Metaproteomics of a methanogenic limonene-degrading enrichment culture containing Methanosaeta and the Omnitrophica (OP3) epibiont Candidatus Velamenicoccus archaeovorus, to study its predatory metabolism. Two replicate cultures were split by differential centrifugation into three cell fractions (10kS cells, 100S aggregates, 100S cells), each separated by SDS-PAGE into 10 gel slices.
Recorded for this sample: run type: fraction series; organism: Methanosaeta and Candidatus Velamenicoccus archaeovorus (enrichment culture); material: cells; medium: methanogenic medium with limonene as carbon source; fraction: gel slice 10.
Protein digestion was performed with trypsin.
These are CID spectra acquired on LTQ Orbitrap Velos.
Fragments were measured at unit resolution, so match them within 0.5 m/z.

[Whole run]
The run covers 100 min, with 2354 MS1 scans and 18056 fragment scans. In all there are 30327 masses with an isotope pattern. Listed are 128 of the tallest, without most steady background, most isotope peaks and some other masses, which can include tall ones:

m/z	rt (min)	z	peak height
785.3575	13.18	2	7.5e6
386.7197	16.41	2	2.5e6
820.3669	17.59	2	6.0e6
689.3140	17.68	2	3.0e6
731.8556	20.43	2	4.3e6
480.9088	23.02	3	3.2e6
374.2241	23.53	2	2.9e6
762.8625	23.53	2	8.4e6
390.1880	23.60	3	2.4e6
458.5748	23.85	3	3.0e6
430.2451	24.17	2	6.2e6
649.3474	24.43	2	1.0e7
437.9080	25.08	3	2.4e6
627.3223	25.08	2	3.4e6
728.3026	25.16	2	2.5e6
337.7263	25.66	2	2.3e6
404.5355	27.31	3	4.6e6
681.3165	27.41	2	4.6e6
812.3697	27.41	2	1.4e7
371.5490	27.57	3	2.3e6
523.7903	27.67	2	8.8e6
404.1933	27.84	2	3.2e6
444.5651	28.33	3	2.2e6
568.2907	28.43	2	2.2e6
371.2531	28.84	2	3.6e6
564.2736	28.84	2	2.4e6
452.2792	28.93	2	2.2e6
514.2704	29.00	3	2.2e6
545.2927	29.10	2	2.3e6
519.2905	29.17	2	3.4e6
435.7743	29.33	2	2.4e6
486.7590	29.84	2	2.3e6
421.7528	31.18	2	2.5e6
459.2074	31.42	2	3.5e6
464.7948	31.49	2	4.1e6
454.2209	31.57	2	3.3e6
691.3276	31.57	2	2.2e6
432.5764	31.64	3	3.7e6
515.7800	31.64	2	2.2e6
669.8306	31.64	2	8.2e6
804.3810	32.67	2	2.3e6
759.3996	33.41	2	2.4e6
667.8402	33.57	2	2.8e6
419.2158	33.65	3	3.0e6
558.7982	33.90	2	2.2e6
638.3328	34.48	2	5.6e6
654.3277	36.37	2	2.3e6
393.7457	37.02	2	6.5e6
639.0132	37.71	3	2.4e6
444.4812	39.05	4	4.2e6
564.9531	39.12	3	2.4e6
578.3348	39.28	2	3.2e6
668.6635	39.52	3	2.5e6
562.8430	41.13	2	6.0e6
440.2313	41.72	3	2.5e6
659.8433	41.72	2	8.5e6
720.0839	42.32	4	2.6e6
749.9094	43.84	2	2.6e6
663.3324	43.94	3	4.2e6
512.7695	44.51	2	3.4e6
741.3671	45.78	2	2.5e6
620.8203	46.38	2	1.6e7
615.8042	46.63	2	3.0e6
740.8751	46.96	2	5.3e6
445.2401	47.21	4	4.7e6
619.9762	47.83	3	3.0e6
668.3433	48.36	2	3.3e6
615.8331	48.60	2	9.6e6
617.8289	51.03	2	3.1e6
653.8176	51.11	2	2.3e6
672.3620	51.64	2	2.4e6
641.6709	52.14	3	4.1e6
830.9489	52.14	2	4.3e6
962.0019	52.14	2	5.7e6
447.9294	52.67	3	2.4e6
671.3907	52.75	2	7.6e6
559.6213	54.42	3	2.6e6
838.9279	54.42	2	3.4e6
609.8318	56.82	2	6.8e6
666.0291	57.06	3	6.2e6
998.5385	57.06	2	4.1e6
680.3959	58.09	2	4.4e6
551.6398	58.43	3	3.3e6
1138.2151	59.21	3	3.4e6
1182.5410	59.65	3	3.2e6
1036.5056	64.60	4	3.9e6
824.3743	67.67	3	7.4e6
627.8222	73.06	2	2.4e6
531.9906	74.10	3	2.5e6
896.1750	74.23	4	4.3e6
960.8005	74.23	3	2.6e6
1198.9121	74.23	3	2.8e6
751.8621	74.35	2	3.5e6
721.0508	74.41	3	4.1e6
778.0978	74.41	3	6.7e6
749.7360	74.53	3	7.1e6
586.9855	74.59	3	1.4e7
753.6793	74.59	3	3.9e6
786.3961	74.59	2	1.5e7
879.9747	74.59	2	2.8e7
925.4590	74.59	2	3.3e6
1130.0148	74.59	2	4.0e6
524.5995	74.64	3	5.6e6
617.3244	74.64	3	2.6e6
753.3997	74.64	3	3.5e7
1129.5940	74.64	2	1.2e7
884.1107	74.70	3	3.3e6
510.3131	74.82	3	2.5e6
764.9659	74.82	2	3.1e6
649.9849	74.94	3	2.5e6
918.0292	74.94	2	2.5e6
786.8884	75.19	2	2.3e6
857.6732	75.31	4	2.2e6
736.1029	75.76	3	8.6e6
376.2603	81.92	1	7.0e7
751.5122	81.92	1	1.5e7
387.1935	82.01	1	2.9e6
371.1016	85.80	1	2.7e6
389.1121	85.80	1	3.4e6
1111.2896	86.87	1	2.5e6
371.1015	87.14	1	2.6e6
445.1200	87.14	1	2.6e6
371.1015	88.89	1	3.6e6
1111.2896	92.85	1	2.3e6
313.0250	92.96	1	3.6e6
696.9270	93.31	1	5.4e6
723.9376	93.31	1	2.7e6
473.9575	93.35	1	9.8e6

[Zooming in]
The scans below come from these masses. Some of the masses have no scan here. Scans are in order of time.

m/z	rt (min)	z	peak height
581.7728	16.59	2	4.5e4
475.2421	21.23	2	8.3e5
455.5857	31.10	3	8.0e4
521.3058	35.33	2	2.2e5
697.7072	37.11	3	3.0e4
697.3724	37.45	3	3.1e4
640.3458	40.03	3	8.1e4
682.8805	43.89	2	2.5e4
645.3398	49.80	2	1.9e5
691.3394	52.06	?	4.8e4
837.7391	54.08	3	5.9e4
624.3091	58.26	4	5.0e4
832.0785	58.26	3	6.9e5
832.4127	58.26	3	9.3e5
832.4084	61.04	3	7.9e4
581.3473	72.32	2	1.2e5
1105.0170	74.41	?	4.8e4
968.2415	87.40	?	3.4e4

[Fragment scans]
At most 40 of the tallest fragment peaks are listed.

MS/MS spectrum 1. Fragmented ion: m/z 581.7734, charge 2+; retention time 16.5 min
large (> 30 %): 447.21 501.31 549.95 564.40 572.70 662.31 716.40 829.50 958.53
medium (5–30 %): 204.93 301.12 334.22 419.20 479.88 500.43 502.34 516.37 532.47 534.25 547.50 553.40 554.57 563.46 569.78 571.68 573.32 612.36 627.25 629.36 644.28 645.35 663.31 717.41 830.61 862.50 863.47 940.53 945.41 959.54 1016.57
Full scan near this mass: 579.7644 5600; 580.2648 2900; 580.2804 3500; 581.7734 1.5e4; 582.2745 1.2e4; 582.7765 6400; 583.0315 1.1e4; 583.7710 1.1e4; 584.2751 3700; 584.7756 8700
Fragment assignments:
501.31,y5
629.36,y6
716.40,y7
829.50,y8
958.53,y9
479.88,y9++
553.40,y10++
334.22,b3
447.21,b4
534.25,b5
662.31,b6
945.41,b9
1016.57,b10
612.36,y6-NH3
940.53,y9-H2O
516.37,b5-H2O
644.28,b6-H2O
419.20,a4
572.70,p-H2O++
502.34,y5 isotope
663.31,b6 isotope
717.41,y7 isotope
830.61,y8 isotope
959.54,y9 isotope
ID: GM(+15.99)ELSQPDAAK, high

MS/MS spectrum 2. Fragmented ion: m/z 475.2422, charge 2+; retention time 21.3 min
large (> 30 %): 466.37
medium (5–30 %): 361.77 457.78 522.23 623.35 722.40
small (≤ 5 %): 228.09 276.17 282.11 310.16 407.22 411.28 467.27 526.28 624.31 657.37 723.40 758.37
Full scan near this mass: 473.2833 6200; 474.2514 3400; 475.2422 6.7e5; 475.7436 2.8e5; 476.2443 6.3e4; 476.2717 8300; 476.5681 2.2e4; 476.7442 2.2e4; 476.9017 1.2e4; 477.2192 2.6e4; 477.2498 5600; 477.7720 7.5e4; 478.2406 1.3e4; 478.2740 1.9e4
Fragment assignments:
276.17,y2
407.22,y3
522.23,y4
623.35,y5
722.40,y6
361.77,y6++
228.09,b2
310.16,b3-NH3
526.28,b5-NH3
758.37,b7-NH3
466.37,p-H2O++
624.31,y5 isotope
723.40,y6 isotope
ID: QVVTDMTR, high

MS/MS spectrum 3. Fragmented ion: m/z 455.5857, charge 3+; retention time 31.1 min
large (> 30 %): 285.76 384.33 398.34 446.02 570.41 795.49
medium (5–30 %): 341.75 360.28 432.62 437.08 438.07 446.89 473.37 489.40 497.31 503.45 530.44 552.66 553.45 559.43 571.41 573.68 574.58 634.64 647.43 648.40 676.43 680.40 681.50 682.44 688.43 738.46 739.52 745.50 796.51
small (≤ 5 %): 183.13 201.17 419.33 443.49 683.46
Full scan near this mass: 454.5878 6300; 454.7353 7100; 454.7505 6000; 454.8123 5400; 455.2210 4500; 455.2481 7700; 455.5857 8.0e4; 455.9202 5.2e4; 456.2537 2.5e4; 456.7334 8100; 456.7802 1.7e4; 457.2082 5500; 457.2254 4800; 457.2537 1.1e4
Fragment assignments:
473.37,y4
570.41,y5
285.76,y5++
552.66,y11++
634.64,y12++
497.31,b4
682.44,b7
341.75,b7++
795.49,b8
398.34,b8++
360.28,y3 or b3
571.41,y5 isotope
796.51,b8 isotope
ID: PYVHAGGIPLGQR, high

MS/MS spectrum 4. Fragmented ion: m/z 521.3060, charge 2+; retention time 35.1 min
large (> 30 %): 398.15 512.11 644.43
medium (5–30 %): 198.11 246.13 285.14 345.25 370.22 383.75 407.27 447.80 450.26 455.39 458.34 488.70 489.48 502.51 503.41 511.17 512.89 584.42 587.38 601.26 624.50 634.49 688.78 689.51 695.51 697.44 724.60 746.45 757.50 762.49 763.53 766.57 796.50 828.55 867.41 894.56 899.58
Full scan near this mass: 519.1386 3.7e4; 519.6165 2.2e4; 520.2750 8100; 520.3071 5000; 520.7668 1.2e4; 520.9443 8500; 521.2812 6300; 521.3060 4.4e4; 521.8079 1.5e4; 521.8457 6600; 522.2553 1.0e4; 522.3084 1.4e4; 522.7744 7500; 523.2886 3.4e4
Fragment assignments:
246.13,y2
345.25,y3
458.34,y4
587.38,y5
644.43,y6
757.50,y7
828.55,y8
899.58,y9
450.26,y9++
285.14,b4
398.15,b5
455.39,b6
584.42,b7
697.44,b8
796.50,b9
867.41,b10
512.11,p-H2O++
ID: AAAALGEIVAR, high

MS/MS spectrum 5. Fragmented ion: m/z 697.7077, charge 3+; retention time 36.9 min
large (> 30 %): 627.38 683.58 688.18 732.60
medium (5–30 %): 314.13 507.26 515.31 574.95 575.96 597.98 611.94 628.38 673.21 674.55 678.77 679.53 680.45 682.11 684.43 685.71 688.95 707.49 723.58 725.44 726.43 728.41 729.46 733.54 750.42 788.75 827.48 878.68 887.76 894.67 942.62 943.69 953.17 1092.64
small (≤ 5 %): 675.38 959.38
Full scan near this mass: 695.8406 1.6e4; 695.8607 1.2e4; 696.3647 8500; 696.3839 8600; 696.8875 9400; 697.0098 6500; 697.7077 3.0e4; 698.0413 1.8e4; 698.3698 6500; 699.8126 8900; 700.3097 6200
Fragment assignments:
627.38,y5
314.13,y5++
728.41,y6
827.48,y7
942.62,y8
683.58,y12++
788.75,y14++
887.76,y16++
953.17,y17++
515.31,b5
725.44,b7
574.95,b11++
682.11,b13++
732.60,b14++
894.67,b17++
674.55,y12-H2O++
878.68,y16-H2O++
707.49,b7-H2O
723.58,b14-H2O++
628.38,y5 isotope
726.43,b7 isotope
729.46,y6 isotope
943.69,y8 isotope
ID: GKMPTPLPPTQDVTPQVQR selected as M+1, high

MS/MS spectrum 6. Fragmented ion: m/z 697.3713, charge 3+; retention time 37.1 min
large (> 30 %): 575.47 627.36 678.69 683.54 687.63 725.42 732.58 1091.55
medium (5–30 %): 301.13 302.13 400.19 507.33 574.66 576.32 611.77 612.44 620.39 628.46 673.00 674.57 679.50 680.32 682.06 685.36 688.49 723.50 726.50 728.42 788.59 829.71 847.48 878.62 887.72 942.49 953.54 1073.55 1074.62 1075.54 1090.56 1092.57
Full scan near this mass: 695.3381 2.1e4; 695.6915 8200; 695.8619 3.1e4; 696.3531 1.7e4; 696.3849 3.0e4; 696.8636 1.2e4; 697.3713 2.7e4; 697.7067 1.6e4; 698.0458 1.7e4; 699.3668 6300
Fragment assignments:
627.36,y5
728.42,y6
942.49,y8
683.54,y12++
788.59,y14++
887.72,y16++
678.69,y18+++
612.44,b6
725.42,b7
574.66,b11++
682.06,b13++
732.58,b14++
674.57,y12-H2O++
878.62,y16-H2O++
723.50,b14-H2O++
628.46,y5 isotope
726.50,b7 isotope
ID: GKMPTPLPPTQDVTPQVQR, fairly high

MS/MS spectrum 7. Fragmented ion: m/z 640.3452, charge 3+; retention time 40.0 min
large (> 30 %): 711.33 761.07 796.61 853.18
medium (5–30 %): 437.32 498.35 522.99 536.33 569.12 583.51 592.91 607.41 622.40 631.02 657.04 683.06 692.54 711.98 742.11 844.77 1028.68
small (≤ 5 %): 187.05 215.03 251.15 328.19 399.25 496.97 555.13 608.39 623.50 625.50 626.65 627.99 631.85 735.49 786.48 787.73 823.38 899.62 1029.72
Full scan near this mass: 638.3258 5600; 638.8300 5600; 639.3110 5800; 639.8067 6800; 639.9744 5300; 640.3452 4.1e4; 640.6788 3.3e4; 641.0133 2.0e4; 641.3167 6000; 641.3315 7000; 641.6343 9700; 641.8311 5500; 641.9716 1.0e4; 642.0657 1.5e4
Fragment assignments:
437.32,y3
536.33,y4
607.41,y5
735.49,y6
496.97,y8++
625.50,y10++
683.06,y11++
711.33,y12++
761.07,y13++
796.61,y14++
853.18,y15++
569.12,y15+++
215.03,b2
328.19,b3
399.25,b4
498.35,b5
592.91,b11++
657.04,b12++
692.54,b13++
742.11,b14++
823.38,b15++
608.39,y5 isotope
ID: TLIAVGDEQKEQAVYVR, high

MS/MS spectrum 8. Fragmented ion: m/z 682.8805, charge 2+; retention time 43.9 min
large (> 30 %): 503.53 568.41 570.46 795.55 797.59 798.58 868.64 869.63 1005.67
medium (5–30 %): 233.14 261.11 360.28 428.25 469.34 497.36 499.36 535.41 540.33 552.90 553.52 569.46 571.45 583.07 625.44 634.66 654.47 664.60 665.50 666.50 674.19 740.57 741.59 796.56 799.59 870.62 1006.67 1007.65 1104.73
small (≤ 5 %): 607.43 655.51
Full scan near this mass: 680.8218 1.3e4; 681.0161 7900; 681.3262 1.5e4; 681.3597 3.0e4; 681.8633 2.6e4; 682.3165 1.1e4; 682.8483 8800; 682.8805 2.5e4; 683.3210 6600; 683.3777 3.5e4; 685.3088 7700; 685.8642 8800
Same neutral mass as scan 3, at another charge, but 13 min later. Recurring here: that scan's b4, b8, y5, y11++ and y12++.
Fragment assignments:
570.46,y5
740.57,y7
797.59,y8
868.64,y9
1005.67,y10
1104.73,y11
552.90,y11++
634.66,y12++
261.11,b2
497.36,b4
568.41,b5
625.44,b6
795.55,b8
665.50,y6-H2O
607.43,b6-H2O
233.14,a2
469.34,a4
540.33,a5
654.47,a7
360.28,y3 or b3
503.53,y10++ or b10++
674.19,p-H2O++
569.46,b5 isotope
571.45,y5 isotope
741.59,y7 isotope
796.56,b8 isotope
798.58,y8 isotope
869.63,y9 isotope
1006.67,y10 isotope
ID: PYVHAGGIPLGQR, fairly high

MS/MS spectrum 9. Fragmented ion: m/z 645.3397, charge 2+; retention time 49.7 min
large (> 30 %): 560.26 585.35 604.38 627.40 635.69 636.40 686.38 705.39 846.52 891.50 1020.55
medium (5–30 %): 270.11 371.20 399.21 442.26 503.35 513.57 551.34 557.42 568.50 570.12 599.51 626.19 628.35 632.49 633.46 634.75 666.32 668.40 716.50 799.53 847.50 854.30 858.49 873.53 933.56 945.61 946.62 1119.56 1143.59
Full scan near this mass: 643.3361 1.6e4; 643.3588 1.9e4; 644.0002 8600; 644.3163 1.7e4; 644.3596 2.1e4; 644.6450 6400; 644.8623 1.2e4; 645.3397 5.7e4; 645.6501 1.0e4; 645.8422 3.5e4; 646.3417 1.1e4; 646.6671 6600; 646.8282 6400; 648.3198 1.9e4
Fragment assignments:
604.38,y6
705.39,y7
891.50,y8
1020.55,y9
1119.56,y10
560.26,y10++
270.11,b3
399.21,b4
585.35,b5
686.38,b6
858.49,b8
1143.59,b11
873.53,y8-H2O
551.34,y10-H2O++
668.40,b6-H2O
371.20,a4
557.42,a5
636.40,p-H2O++
ID: GIVEWTGDTALK, high

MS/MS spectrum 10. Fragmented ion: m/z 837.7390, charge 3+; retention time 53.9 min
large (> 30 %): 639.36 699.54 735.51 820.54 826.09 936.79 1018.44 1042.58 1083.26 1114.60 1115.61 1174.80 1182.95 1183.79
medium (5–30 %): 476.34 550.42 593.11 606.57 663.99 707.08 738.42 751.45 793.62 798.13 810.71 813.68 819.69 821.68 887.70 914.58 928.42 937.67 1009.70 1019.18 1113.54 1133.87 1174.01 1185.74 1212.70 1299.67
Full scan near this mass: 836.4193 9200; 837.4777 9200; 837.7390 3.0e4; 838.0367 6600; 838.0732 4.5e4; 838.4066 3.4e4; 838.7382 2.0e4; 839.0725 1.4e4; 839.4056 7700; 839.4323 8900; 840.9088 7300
Fragment assignments:
476.34,y4
639.36,y5
738.42,y6
1114.60,y9
1185.74,y10
1299.67,y11
707.08,y12++
735.51,y13++
751.45,b7
914.58,b8
1042.58,b9
550.42,b10++
1212.70,b11
663.99,b12++
699.54,b13++
887.70,b16++
936.79,b17++
1018.44,b18++
1083.26,b19++
1133.87,b20++
1182.95,b21++
1009.70,b18-H2O++
1115.61,y9 isotope
ID: HQLLGMAYQGLNANN(+0.98)M(+15.99)VYETVK, low / HQLLGMAYQGLNAN(+0.98)NM(+15.99)VYETVK, low
The doubt is over which residue is modified.

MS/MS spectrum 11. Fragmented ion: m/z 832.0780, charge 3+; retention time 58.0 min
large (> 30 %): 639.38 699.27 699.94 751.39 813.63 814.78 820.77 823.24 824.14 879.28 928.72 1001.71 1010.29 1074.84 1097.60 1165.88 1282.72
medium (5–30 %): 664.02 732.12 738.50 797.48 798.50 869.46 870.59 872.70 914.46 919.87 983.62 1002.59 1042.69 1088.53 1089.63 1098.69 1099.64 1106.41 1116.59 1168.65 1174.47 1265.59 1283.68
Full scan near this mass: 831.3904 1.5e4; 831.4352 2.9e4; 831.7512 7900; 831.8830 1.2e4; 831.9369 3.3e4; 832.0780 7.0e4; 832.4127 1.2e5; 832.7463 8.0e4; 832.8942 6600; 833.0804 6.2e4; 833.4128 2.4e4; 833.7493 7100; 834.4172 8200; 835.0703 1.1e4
Fragment assignments:
639.38,y5
738.50,y6
869.46,y7
983.62,y8
1097.60,y9
1168.65,y10
1282.72,y11
872.70,y15++
751.39,b7
914.46,b8
1042.69,b9
1099.64,b10
664.02,b12++
699.27,b13++
813.63,b15++
879.28,b16++
928.72,b17++
1010.29,b18++
1074.84,b19++
1098.69,y9 isotope
1283.68,y11 isotope
ID: HQLLGMAYQGLNANNMVYETVK, high

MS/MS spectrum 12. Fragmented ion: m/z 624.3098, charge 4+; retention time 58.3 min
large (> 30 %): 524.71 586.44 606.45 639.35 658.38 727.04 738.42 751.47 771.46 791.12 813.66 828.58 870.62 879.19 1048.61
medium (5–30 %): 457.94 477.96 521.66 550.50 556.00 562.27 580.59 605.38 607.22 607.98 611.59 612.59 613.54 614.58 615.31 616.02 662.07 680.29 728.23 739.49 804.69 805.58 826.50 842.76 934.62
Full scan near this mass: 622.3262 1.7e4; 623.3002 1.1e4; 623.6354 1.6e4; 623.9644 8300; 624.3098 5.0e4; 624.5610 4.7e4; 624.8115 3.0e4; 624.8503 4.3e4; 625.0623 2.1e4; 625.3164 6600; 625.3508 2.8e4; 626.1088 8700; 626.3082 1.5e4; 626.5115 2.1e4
The same neutral mass as scan 11, at another charge and at about the same time. The peaks in common include that scan's b7, b15++, b16++, y5 and y6.
Fragment assignments:
639.35,y5
738.42,y6
727.04,y13++
791.12,y14++
680.29,b6
751.47,b7
457.94,b8++
550.50,b10++
813.66,b15++
879.19,b16++
739.49,y6 isotope
ID: HQLLGMAYQGLNANNMVYETVK, fairly high

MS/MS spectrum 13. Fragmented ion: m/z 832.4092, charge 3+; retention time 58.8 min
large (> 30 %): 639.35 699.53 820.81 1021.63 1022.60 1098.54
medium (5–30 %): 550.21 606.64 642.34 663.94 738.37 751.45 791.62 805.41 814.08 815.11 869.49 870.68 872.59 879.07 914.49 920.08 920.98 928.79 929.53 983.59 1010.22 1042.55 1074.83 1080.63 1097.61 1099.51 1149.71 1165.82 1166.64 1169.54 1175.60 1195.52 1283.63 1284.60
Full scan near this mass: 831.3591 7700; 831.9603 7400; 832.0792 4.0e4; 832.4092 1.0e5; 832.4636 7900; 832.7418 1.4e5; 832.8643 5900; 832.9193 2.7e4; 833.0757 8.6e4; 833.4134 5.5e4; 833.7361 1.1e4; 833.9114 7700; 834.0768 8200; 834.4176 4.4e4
Against scan 11, this peptide measures about 0.99 Da heavier. Shared peaks include scan 11's b9, b12++, b13++, b15++, y5, y6, y7 and y8.
Fragment assignments:
639.35,y5
738.37,y6
869.49,y7
983.59,y8
1098.54,y9
1169.54,y10
1283.63,y11
642.34,y11++
791.62,y14++
751.45,b7
914.49,b8
1042.55,b9
663.94,b12++
699.53,b13++
814.08,b15++
920.08,b17-H2O++
550.21,b10++ or y9++
870.68,y7 isotope
1284.60,y11 isotope
ID: HQLLGMAYQGLNAN(+0.98)NMVYETVK, medium / HQLLGMAYQGLNANN(+0.98)MVYETVK, very low
The doubt is over which residue is modified.

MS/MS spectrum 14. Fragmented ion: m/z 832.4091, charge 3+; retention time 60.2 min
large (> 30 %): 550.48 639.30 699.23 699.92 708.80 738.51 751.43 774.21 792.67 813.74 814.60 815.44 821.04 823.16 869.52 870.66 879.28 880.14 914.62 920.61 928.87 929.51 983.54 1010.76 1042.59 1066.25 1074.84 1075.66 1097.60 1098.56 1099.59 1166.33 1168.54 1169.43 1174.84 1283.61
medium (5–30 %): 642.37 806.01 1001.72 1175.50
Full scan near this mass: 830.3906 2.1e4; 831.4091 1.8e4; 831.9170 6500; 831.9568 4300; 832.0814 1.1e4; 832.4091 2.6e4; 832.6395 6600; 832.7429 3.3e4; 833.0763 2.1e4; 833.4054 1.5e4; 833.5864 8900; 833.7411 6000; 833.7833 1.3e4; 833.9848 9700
Against scan 11, the neutral mass is about 0.99 Da heavier. The peaks in common include scan 11's b17++, b18++, y5, y6, y7, y8, y9 and y10.
Fragment assignments:
639.30,y5
738.51,y6
869.52,y7
983.54,y8
1097.60,y9
1168.54,y10
1283.61,y11
642.37,y11++
699.23,y12++
751.43,b7
1042.59,b9
550.48,b10++
699.92,b13++
928.87,b17++
1010.76,b18++
1175.50,b21++
1001.72,b18-H2O++
ID: HQLLGMAYQGLN(+0.98)ANNMVYETVK, medium / HQLLGMAYQGLNAN(+0.98)NMVYETVK, very low
The doubt is over which residue is modified.

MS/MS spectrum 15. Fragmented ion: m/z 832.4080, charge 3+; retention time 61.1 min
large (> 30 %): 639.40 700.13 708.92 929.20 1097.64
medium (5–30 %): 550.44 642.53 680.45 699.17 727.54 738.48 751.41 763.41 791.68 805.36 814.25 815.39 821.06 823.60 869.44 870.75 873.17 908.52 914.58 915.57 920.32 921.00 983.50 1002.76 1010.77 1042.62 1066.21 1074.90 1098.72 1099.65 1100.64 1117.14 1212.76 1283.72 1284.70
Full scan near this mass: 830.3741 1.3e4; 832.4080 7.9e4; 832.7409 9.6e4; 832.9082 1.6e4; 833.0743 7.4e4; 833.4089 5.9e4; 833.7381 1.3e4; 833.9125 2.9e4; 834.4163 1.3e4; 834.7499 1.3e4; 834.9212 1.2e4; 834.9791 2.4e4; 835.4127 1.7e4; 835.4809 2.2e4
Compared with scan 11, the neutral mass is about 0.99 Da heavier. Recurring here: that scan's b17++, b18++, y5, y6, y7, y8, y9 and y15++.
Fragment assignments:
639.40,y5
738.48,y6
869.44,y7
983.50,y8
1097.64,y9
1283.72,y11
642.53,y11++
699.17,y12++
727.54,y13++
791.68,y14++
873.17,y15++
908.52,y16++
1002.76,y18++
680.45,b6
751.41,b7
914.58,b8
1042.62,b9
1099.65,b10
550.44,b10++
1212.76,b11
700.13,b13++
814.25,b15++
929.20,b17++
1010.77,b18++
1066.21,b19-H2O++
1098.72,y9 isotope
1100.64,b10 isotope
1284.70,y11 isotope
ID: HQLLGMAYQGLN(+0.98)ANNMVYETVK, low / HQLLGMAYQGLNAN(+0.98)NMVYETVK, very low / HQLLGMAYQGLNANN(+0.98)MVYETVK, very low
The doubt is over which residue is modified.

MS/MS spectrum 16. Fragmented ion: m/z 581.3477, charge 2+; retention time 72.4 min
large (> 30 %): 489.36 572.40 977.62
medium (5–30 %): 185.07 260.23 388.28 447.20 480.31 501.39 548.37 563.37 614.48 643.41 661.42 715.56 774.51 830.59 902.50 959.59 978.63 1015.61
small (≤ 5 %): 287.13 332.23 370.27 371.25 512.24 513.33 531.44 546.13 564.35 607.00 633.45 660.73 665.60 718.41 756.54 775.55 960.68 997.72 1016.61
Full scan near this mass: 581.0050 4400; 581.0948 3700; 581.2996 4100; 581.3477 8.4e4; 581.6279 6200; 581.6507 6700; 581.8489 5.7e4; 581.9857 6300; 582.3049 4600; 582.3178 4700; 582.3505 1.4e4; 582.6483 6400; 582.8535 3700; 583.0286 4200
Fragment assignments:
260.23,y2
388.28,y3
501.39,y4
614.48,y5
715.56,y6
830.59,y7
977.62,y8
489.36,y8++
185.07,b2
332.23,b3
447.20,b4
548.37,b5
661.42,b6
774.51,b7
902.50,b8
1015.61,b9
370.27,y3-H2O
959.59,y8-H2O
480.31,y8-H2O++
643.41,b6-H2O
756.54,b7-H2O
997.72,b9-H2O
633.45,a6
572.40,p-H2O++
775.55,b7 isotope
978.63,y8 isotope
1016.61,b9 isotope
ID: AIFDTLLQIK, high

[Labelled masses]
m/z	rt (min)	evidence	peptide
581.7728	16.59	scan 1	GM(+15.99)ELSQPDAAK
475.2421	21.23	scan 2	QVVTDMTR
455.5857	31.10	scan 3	PYVHAGGIPLGQR
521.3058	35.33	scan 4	AAAALGEIVAR
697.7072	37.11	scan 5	GKMPTPLPPTQDVTPQVQR selected as M+1
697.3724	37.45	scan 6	GKMPTPLPPTQDVTPQVQR
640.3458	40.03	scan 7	TLIAVGDEQKEQAVYVR
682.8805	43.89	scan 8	PYVHAGGIPLGQR
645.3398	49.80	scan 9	GIVEWTGDTALK
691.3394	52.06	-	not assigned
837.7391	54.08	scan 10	HQLLGMAYQGLNANN(+0.98)M(+15.99)VYETVK (site uncertain)
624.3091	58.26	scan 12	HQLLGMAYQGLNANNMVYETVK
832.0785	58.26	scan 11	HQLLGMAYQGLNANNMVYETVK
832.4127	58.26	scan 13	HQLLGMAYQGLNAN(+0.98)NMVYETVK (site uncertain)
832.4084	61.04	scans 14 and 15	HQLLGMAYQGLN(+0.98)ANNMVYETVK (site uncertain)
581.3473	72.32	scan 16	AIFDTLLQIK
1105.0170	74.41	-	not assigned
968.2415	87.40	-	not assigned